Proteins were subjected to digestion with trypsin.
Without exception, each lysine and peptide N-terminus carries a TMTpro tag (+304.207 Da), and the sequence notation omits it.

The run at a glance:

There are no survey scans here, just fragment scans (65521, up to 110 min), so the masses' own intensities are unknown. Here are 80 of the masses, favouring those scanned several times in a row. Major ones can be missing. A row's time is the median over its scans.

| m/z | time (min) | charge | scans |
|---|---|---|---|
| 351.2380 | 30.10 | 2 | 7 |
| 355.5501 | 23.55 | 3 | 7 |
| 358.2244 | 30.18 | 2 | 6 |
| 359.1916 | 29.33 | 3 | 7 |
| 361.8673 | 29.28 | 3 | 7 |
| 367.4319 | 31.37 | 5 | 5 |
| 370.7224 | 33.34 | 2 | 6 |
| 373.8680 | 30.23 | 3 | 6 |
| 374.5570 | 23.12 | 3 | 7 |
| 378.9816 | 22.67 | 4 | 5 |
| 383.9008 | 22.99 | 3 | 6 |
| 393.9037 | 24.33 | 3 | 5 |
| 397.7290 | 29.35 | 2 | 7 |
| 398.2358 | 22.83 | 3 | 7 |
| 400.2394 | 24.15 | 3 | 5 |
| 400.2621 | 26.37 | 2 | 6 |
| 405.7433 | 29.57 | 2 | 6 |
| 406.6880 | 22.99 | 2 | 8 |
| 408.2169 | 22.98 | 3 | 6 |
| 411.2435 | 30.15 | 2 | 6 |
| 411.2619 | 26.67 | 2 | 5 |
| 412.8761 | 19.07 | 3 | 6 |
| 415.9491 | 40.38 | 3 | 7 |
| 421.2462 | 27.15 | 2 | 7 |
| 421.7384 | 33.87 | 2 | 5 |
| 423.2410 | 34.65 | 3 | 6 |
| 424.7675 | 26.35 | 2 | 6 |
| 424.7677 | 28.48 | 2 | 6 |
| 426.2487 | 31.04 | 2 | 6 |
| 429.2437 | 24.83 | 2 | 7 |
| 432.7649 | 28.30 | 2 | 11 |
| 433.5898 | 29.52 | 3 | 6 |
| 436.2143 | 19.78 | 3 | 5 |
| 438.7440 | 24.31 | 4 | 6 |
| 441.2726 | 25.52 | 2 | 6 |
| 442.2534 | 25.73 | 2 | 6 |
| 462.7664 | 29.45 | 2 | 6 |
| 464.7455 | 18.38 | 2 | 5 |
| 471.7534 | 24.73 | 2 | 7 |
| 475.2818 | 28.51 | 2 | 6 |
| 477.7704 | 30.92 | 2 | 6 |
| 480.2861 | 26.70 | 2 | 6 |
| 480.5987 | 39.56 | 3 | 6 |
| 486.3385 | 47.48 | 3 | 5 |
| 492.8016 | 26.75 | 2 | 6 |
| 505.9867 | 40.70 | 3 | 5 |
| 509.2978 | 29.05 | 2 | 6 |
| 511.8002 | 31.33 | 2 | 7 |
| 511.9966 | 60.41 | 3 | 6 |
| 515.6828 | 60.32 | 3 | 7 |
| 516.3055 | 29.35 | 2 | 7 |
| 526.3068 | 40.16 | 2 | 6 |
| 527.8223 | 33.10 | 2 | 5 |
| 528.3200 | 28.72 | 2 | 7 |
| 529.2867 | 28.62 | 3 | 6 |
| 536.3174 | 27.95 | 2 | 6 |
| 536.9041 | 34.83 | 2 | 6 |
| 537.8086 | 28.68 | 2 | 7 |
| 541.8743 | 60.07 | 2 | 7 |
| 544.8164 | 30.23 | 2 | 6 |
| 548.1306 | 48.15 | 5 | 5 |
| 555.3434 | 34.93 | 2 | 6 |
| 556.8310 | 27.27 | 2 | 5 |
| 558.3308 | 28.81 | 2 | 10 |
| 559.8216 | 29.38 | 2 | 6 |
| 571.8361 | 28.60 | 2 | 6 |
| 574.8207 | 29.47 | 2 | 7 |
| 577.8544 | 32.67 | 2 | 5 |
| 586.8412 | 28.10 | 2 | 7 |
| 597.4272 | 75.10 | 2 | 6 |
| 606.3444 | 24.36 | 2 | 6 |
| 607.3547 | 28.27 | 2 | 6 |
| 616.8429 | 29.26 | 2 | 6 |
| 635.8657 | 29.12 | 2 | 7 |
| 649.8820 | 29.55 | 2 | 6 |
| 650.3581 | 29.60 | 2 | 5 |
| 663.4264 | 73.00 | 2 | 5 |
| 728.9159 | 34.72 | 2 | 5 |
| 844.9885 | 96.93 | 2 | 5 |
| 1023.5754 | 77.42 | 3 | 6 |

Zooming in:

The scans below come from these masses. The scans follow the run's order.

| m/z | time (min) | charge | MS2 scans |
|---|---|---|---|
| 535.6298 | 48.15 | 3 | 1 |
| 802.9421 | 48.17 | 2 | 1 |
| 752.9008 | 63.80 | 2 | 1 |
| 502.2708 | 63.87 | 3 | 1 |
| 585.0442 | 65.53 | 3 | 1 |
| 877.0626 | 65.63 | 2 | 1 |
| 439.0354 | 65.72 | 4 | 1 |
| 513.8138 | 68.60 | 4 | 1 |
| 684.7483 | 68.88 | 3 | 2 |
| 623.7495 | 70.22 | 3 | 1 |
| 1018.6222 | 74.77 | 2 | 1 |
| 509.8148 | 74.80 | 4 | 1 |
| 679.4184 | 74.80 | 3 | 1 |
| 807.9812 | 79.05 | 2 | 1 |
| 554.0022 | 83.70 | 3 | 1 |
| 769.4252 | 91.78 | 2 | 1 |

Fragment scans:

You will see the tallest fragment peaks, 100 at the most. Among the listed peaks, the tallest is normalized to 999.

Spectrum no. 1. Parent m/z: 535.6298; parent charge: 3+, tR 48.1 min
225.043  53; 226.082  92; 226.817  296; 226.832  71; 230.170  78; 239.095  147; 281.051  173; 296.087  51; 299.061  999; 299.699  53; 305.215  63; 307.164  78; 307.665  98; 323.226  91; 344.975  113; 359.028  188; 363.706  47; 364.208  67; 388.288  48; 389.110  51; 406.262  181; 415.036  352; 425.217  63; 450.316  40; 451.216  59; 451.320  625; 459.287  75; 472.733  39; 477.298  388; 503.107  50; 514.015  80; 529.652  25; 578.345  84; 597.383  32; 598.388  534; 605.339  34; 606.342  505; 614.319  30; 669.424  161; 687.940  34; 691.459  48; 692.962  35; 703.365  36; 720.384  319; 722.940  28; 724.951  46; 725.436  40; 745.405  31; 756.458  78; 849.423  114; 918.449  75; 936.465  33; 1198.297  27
Candidate: TAENESAFK
Confidence: 99%
Peak annotations: y1 (451.32); y2 (598.39); y2++ (299.70); y3 (669.42); y4 (756.46); b1 (406.26); b2 (477.30); b3 (606.34); b4 (720.38); b5 (849.42); b6 (936.47); b2-H2O (459.29); b4-NH3 (703.37); b6-H2O (918.45); a3 (578.35); whole tag (305.22)

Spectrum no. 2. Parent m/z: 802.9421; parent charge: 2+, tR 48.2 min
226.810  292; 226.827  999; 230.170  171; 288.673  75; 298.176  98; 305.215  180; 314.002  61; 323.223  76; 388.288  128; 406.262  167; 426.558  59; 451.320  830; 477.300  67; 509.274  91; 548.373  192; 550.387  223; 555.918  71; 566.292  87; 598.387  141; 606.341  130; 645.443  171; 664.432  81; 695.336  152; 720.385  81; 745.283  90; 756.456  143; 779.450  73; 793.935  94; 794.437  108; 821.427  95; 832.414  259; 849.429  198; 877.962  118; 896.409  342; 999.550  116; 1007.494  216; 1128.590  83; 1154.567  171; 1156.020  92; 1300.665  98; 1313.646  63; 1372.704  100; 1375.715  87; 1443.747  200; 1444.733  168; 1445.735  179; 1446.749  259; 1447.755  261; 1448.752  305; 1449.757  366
The same neutral mass as scan 1, at another charge and at about the same time. The peaks in common include scan 1's b1, b2, b3, b4, b5, y1, y2 and y4.
Candidate: TAENESAFK
Confidence: 99%
Peak annotations: y1 (451.32); y2 (598.39); y4 (756.46); y6 (999.55); y7 (1128.59); b1 (406.26); b2 (477.30); b3 (606.34); b4 (720.39); b5 (849.43); b7 (1007.49); b8 (1154.57); parent-H2O++ (793.94); parent-NH3++ (794.44); whole tag (305.22)

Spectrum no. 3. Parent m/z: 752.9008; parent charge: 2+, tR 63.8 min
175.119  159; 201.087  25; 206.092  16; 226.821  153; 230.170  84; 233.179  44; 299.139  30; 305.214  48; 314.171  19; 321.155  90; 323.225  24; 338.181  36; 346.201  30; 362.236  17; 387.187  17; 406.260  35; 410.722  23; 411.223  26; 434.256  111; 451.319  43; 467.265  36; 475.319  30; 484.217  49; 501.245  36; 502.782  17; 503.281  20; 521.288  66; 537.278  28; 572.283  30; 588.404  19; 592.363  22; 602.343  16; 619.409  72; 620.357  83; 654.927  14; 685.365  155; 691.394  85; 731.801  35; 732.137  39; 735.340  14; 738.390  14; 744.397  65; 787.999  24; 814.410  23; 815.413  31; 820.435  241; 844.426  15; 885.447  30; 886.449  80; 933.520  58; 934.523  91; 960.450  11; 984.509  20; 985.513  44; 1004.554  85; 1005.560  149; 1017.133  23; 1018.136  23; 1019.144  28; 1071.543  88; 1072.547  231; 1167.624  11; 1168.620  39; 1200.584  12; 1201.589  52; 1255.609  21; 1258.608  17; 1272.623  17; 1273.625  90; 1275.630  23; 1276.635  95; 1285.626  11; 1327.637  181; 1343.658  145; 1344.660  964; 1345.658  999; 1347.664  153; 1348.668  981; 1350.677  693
Candidate: ESVAELAYYR
Confidence: 99%
Peak annotations: y1 (175.12); y2 (338.18); y3 (501.25); y4 (572.28); y5 (685.37); y6 (814.41); y7 (885.45); y8 (984.51); y9 (1071.54); b1 (434.26); b2 (521.29); b3 (620.36); b4 (691.39); b5 (820.44); b6 (933.52); b7 (1004.55); b8 (1167.62); y2-NH3 (321.16); y3-NH3 (484.22); b2-H2O (503.28); b3-H2O (602.34); a1 (406.26); a3 (592.36); int AEL (314.17); int SVAE (387.19); whole tag (305.21)

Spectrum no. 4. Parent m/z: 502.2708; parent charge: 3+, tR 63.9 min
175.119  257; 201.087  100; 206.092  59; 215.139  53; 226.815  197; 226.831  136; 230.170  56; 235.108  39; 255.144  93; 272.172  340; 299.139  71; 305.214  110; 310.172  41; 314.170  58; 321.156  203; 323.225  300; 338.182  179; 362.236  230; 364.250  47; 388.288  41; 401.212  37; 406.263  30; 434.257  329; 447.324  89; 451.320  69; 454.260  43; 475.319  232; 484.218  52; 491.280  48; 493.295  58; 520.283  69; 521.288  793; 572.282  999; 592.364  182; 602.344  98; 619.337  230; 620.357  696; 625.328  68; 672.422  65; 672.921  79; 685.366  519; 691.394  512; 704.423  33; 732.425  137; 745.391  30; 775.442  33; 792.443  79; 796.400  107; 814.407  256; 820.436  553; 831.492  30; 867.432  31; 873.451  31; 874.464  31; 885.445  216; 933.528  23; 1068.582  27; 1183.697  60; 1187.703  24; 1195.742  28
Same neutral mass as scan 3, at another charge and at about the same time. The peaks in common include scan 3's b5, b6, y1, y2, y4, y5, y6 and y7.
Candidate: ESVAELAYYR
Confidence: 99%
Peak annotations: y1 (175.12); y2 (338.18); y4 (572.28); y5 (685.37); y6 (814.41); y7 (885.45); b1 (434.26); b2 (521.29); b3 (620.36); b4 (691.39); b5 (820.44); b6 (933.53); y2-NH3 (321.16); y3-NH3 (484.22); y6-H2O (796.40); y7-H2O (867.43); b3-H2O (602.34); a1 (406.26); a2 (493.30); a3 (592.36); a5 (792.44); int AE (201.09); int AY (235.11); int AEL (314.17); whole tag (305.21)

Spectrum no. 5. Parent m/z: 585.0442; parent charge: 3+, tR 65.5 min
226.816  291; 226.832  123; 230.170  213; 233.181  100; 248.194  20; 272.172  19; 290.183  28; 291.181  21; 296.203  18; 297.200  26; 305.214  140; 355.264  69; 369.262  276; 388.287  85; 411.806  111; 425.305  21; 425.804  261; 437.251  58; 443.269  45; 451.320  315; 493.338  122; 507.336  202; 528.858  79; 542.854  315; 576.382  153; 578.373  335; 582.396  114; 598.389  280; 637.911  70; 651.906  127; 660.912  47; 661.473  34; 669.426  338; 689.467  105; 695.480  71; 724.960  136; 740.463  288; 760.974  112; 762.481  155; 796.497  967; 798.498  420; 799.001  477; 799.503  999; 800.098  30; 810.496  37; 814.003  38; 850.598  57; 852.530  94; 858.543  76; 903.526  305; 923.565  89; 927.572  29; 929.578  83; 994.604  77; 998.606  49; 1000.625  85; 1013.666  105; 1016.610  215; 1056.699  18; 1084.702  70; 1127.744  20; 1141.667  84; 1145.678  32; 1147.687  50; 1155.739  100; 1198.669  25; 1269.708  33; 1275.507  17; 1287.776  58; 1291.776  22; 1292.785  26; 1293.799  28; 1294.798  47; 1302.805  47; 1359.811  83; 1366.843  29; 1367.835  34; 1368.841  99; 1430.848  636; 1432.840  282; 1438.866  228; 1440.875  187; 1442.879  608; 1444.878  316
Candidate: KIYAAFK
Confidence: 99%
Peak annotations: y1 (451.32); y2 (598.39); y3 (669.43); y4 (740.46); y5 (903.53); y6 (1016.61); b1++ (369.26); b2 (850.60); b2++ (425.80); b3 (1013.67); b3++ (507.34); b4 (1084.70); b4++ (542.85); b5 (1155.74); b5++ (578.37); b6 (1302.81); b6++ (651.91); a5 (1127.74); whole tag (305.21)

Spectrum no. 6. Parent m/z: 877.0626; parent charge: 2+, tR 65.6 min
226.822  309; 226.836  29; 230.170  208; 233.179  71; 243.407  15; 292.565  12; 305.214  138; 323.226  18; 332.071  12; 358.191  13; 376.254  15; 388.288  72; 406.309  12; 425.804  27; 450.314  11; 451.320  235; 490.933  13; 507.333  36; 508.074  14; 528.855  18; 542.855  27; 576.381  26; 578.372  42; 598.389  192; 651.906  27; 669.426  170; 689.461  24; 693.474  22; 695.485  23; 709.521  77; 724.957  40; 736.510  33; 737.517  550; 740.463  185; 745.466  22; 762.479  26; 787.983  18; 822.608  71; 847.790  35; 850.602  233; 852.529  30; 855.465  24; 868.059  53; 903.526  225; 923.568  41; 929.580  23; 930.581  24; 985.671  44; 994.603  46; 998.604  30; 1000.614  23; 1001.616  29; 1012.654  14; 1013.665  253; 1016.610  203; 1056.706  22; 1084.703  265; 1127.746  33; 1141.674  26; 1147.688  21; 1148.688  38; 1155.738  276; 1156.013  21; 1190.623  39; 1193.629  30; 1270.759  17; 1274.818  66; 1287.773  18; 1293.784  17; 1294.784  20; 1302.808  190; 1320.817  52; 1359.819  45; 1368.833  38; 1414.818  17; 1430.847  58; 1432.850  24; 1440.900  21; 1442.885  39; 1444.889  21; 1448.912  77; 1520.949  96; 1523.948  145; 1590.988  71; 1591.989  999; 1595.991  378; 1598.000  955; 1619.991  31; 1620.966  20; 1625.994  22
The same neutral mass as scan 5, in a different charge state and at about the same time. Recurring here: that scan's b6, b6++, y1, y2, y3, y4, y5 and y6.
Candidate: KIYAAFK
Confidence: 99%
Peak annotations: y1 (451.32); y2 (598.39); y3 (669.43); y4 (740.46); y5 (903.53); y6 (1016.61); b1 (737.52); b2 (850.60); b3 (1013.67); b4 (1084.70); b4++ (542.86); b5 (1155.74); b5++ (578.37); b6 (1302.81); b6++ (651.91); a1 (709.52); a2 (822.61); a3 (985.67); a4 (1056.71); a5 (1127.75); a6 (1274.82); parent-H2O++ (868.06); whole tag (305.21)

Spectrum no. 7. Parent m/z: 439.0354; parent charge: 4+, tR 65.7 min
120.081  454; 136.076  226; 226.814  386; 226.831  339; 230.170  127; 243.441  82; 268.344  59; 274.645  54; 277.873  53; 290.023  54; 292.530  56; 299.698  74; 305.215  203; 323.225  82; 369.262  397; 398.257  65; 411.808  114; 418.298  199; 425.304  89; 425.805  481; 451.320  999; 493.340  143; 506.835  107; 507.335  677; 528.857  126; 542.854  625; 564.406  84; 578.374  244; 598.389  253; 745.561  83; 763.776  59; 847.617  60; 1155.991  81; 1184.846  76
The same neutral mass as scan 5, at another charge and at about the same time. Recurring here: that scan's b1++, b2++, b3++, b4++, b5++, y1 and y2.
Candidate: KIYAAFK
Confidence: 99%
Peak annotations: y1 (451.32); y2 (598.39); y2++ (299.70); b1++ (369.26); b2++ (425.81); b3++ (507.34); b4++ (542.85); b5++ (578.37); Imm-F (120.08); Imm-Y (136.08); whole tag (305.22)

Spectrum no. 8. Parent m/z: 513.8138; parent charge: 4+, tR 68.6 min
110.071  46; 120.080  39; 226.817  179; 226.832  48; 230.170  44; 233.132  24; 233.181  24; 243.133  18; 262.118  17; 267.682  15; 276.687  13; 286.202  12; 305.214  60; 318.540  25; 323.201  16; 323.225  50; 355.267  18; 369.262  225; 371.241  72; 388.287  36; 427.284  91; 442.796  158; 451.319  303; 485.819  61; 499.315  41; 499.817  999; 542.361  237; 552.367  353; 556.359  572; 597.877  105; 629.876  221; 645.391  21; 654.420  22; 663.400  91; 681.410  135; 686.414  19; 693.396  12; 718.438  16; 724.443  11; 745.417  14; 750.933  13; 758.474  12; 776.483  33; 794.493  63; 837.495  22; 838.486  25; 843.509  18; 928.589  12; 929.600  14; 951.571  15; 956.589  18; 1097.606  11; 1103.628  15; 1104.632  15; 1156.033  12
Candidate: KFNLM(+15.99)LETK
Confidence: 99%
Peak annotations: y1 (451.32); y2 (552.37); y2++ (276.69); y3 (681.41); y4 (794.49); b1++ (369.26); b2++ (442.80); b3++ (499.82); b4++ (556.36); b5++ (629.88); b6++ (686.41); b7++ (750.93); y2-H2O++ (267.68); y3-H2O (663.40); y4-H2O (776.48); int LE (243.13); int FN (262.12); Imm-F (120.08); whole tag (305.21)

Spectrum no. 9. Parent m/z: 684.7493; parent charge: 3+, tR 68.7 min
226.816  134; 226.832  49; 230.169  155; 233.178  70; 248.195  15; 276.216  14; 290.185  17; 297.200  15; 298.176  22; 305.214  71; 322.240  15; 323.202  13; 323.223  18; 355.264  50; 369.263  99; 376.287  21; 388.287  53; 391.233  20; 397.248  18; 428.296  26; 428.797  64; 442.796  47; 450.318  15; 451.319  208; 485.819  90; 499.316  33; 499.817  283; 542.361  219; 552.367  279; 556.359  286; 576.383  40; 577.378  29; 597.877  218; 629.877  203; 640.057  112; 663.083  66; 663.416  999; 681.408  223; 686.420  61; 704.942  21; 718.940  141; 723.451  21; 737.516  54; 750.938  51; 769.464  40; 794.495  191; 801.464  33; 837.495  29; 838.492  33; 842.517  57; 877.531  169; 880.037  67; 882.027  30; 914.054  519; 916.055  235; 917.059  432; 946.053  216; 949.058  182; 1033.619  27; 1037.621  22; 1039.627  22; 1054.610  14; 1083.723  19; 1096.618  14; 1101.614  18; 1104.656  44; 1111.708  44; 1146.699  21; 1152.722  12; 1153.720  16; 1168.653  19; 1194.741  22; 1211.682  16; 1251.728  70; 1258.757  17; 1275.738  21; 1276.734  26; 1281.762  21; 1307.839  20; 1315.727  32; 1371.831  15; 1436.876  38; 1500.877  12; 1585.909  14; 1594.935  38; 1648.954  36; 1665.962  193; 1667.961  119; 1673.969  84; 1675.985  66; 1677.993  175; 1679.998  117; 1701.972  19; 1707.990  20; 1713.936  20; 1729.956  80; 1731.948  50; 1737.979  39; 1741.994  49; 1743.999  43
Same neutral mass as scan 8, in a different charge state and at about the same time. Shared peaks include that scan's b4++, b5++, b6++, b7++, y1, y2, y3 and y4.
Candidate: KFNLM(+15.99)LETK
Confidence: 99%
Peak annotations: y1 (451.32); y2 (552.37); y3 (681.41); y4 (794.50); y6 (1054.61); y7 (1168.65); y8 (1315.73); b1 (737.52); b1++ (369.26); b2++ (442.80); b3++ (499.82); b4 (1111.71); b4++ (556.36); b5 (1258.76); b5++ (629.88); b6 (1371.83); b6++ (686.42); b7 (1500.88); b7++ (750.94); b8++ (801.46); y5-CH4SO (877.53); y7-CH4SO (1104.66); y8-CH4SO (1251.73); b5-CH4SO (1194.74); b6-CH4SO (1307.84); b7-CH4SO (1436.88); a4 (1083.72); parent-CH4SO+++ (663.42); whole tag (305.21)

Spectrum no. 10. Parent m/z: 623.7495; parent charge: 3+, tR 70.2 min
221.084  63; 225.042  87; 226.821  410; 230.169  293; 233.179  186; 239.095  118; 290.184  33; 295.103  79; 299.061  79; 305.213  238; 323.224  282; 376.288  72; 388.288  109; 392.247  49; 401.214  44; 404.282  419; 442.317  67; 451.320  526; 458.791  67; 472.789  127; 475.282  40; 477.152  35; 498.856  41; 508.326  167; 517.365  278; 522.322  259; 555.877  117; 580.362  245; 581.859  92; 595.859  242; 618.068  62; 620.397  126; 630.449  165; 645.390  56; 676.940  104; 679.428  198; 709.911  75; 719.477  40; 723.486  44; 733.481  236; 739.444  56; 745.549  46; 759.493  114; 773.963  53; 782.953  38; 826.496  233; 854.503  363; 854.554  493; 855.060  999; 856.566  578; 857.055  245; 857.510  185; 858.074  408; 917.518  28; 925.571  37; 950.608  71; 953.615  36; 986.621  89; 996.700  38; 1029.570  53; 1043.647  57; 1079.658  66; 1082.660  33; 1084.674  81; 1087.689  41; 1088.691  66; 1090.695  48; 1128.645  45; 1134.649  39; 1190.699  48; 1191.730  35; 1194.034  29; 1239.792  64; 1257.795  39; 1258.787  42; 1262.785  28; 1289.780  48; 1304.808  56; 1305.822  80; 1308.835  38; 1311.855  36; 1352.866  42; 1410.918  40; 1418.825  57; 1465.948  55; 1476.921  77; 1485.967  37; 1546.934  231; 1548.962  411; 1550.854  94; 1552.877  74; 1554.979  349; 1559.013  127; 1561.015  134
Candidate: VLIENLKK
Confidence: 99%
Peak annotations: y1 (451.32); y2++ (442.32); y3 (996.70); y3++ (498.86); y4++ (555.88); y5 (1239.79); y5++ (620.40); y6 (1352.87); y6++ (676.94); y7 (1465.95); y7++ (733.48); b1 (404.28); b2 (517.37); b3 (630.45); b4 (759.49); b6 (986.62); a1 (376.29); parent-NH3+++ (618.07); whole tag (305.21)

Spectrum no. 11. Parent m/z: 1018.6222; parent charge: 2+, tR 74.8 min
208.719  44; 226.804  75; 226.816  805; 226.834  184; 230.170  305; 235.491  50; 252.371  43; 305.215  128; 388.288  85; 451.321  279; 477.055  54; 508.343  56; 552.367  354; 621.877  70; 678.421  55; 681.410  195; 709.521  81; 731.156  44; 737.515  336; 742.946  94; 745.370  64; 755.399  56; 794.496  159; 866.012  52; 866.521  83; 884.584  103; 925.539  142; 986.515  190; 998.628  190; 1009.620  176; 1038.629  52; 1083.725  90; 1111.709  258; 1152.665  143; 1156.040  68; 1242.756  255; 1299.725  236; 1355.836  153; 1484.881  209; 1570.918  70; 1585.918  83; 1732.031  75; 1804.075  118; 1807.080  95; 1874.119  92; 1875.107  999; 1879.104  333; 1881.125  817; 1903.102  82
Relative to scan 9, the neutral mass is about 16.00 Da lighter. Shared peaks include scan 9's b1, b4, y1, y2, y3 and y4. Moved by the same mass, divided by the ion's charge: that scan's b5 to 1242.76, b5++ to 621.88, b6 to 1355.84, b6++ to 678.42, b7 to 1484.88.
Candidate: KFNLMLETK
Confidence: 99%
Peak annotations: y1 (451.32); y2 (552.37); y3 (681.41); y4 (794.50); y5 (925.54); y6 (1038.63); y7 (1152.67); y8 (1299.73); b1 (737.52); b2 (884.58); b3 (998.63); b4 (1111.71); b5 (1242.76); b5++ (621.88); b6 (1355.84); b6++ (678.42); b7 (1484.88); b7++ (742.95); b8 (1585.92); a1 (709.52); parent-H2O++ (1009.62); whole tag (305.22)

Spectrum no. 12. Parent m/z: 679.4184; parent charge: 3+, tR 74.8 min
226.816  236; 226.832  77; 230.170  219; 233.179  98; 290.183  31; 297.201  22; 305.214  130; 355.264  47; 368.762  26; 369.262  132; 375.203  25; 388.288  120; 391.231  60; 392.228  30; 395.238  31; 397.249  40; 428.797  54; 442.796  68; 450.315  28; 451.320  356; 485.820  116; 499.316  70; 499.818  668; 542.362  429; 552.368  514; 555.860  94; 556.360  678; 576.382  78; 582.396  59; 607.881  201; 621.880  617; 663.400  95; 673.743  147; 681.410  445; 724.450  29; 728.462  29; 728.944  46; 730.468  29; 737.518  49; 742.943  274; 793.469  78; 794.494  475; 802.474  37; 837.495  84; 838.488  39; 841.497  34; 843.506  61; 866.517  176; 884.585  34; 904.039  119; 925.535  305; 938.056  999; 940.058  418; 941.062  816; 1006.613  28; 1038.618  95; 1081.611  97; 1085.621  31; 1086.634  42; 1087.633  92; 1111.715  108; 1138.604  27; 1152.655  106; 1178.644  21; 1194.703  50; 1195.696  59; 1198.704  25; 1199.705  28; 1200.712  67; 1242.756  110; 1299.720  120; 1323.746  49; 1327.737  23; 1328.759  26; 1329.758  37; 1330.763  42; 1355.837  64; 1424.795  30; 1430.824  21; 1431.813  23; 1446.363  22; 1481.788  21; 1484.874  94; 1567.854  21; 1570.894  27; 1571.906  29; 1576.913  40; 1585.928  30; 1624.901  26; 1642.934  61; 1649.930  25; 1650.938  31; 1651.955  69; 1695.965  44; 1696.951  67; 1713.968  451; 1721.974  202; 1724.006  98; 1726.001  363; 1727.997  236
The same neutral mass as scan 11, in a different charge state and at about the same time. The peaks in common include scan 11's y1, y2, y3, y4, y5, y6, y7 and y8.
Candidate: KFNLMLETK
Confidence: 99%
Peak annotations: y1 (451.32); y2 (552.37); y3 (681.41); y4 (794.49); y5 (925.54); y6 (1038.62); y7 (1152.66); y8 (1299.72); b1 (737.52); b1++ (369.26); b2 (884.59); b2++ (442.80); b3++ (499.82); b4 (1111.72); b4++ (556.36); b5 (1242.76); b5++ (621.88); b6 (1355.84); b7 (1484.87); b7++ (742.94); b8 (1585.93); b8++ (793.47); y3-H2O (663.40); parent-NH3+++ (673.74); int FNL (375.20); whole tag (305.21)

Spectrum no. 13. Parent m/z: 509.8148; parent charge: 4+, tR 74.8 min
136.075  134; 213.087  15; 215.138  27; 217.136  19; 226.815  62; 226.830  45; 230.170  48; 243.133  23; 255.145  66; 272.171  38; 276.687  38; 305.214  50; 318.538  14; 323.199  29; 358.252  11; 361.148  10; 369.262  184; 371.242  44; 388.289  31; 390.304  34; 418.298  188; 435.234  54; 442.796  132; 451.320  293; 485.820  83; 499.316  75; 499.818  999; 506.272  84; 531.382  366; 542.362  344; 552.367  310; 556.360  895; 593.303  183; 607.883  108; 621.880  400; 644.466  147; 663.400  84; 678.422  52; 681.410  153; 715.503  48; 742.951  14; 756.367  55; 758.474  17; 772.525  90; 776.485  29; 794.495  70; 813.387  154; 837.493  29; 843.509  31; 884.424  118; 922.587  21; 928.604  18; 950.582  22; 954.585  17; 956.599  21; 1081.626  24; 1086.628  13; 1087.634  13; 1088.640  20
The same neutral mass as scan 11, in a different charge state and at about the same time. Shared peaks include that scan's b5++, b6++, y1, y2, y3 and y4.
Candidate: KFNLMLETK
Confidence: 99%
Peak annotations: y1 (451.32); y2 (552.37); y2++ (276.69); y3 (681.41); y4 (794.50); b1++ (369.26); b2++ (442.80); b3++ (499.82); b4++ (556.36); b5++ (621.88); b6++ (678.42); y3-H2O (663.40); y4-H2O (776.49); int LE-CO (215.14); int LE (243.13); whole tag (305.21)
Probably mixed in: LIIAGYSAYPR (3+), giving y2 (272.17); y3 (435.23); y4 (506.27); b2 (531.38); y5 (593.30); b3 (644.47); b4 (715.50); y6 (756.37); b5 (772.53); y7 (813.39); y8 (884.42)

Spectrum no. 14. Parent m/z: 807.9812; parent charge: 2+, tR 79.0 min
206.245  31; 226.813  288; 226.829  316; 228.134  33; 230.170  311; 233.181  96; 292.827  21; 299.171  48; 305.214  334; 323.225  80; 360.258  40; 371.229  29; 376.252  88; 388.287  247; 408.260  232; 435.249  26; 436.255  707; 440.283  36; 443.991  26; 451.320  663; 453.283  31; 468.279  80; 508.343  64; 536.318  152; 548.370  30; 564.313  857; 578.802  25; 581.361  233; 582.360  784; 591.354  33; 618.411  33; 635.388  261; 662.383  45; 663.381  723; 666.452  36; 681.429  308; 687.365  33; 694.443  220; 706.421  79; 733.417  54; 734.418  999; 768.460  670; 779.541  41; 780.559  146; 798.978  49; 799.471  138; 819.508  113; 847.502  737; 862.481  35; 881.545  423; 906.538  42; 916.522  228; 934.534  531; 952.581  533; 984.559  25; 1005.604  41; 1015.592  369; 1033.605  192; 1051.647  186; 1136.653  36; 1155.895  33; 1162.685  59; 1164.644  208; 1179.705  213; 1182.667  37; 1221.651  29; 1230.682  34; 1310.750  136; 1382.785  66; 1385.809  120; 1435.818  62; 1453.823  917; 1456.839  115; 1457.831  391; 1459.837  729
Candidate: MQVALSVMK
Confidence: 99%
Peak annotations: y1 (451.32); y2 (582.36); y3 (681.43); y4 (768.46); y5 (881.55); y6 (952.58); y7 (1051.65); y8 (1179.71); b1 (436.26); b2 (564.31); b3 (663.38); b4 (734.42); b5 (847.50); b6 (934.53); b7 (1033.61); b8 (1164.64); y6-NH3++ (468.28); y8-NH3 (1162.69); b6-H2O (916.52); b7-H2O (1015.59); a1 (408.26); a2 (536.32); a3 (635.39); a4 (706.42); a5 (819.51); a6 (906.54); a7 (1005.60); a8 (1136.65); parent-H2O++ (798.98); parent-NH3++ (799.47); int QV (228.13); int QVA (299.17); int VALS (371.23); whole tag (305.21)

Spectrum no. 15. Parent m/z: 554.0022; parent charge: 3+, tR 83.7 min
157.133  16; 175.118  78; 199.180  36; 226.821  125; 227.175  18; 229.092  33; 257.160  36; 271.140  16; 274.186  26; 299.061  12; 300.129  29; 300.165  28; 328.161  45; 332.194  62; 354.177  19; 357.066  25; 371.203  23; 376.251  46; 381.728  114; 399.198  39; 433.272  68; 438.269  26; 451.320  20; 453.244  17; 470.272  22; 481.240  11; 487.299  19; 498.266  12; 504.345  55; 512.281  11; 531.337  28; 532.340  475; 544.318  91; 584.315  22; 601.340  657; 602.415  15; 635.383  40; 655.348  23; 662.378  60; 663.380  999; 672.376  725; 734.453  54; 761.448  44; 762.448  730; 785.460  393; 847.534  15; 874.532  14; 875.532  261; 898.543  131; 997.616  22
Candidate: AGVMVLIAGGNVVR
Confidence: 99%
Peak annotations: y1 (175.12); y2 (274.19); y4 (487.30); y5 (544.32); y6 (601.34); y7 (672.38); y8 (785.46); y9 (898.54); y10 (997.62); b1 (376.25); b2 (433.27); b3 (532.34); b4 (663.38); b5 (762.45); b6 (875.53); y2-NH3 (257.16); y4-NH3 (470.27); y6-NH3 (584.32); y7-NH3 (655.35); a3 (504.35); a4 (635.38); a5 (734.45); a6 (847.53); int LI-CO (199.18); int LI (227.18); int GGN (229.09); int GNV (271.14); int AGGN (300.13); int GGNV (328.16)

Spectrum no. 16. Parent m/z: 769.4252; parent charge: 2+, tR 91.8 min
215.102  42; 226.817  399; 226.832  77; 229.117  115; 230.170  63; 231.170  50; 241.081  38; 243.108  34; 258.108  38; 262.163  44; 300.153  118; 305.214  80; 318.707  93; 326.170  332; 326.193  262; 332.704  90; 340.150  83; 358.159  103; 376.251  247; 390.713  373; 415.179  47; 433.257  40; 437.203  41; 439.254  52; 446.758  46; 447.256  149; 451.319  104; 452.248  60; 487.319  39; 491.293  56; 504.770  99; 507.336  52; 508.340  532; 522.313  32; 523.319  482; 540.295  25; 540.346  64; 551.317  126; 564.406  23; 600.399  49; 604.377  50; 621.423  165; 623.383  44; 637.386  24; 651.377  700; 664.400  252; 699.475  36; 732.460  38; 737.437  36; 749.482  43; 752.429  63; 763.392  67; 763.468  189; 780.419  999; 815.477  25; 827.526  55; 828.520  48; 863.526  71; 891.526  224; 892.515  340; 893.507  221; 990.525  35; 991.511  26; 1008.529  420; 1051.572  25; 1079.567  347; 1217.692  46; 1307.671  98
Candidate: AFQELN(+0.98)AIDVL
Confidence: 99%
Peak annotations: y2 (231.17); b1 (376.25); b2 (523.32); b3 (651.38); b4 (780.42); b5 (893.51); b6 (1008.53); b7 (1079.57); b9 (1307.67); b4-NH3 (763.39); b6-H2O (990.53); b6-NH3 (991.51); a3 (623.38); a4 (752.43); a7 (1051.57); int LN(+0.98)A (300.15); int ELN(+0.98)-H2O (340.15); int ELN(+0.98) (358.16); int N(+0.98)AID (415.18); whole tag (305.21)

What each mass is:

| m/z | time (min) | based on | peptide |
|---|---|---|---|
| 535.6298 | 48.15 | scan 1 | TAENESAFK |
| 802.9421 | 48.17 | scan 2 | TAENESAFK |
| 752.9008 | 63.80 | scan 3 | ESVAELAYYR |
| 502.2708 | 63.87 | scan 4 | ESVAELAYYR |
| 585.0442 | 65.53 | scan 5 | KIYAAFK |
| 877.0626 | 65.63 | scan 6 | KIYAAFK |
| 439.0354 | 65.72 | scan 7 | KIYAAFK |
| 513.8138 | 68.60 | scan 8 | KFNLM(+15.99)LETK |
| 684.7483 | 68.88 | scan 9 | KFNLM(+15.99)LETK |
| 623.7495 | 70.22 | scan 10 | VLIENLKK |
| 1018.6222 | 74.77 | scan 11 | KFNLMLETK |
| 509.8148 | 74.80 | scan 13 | KFNLMLETK |
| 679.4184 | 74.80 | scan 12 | KFNLMLETK |
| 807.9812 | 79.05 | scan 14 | MQVALSVMK |
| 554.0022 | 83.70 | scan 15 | AGVMVLIAGGNVVR |
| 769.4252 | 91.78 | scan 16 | AFQELN(+0.98)AIDVL |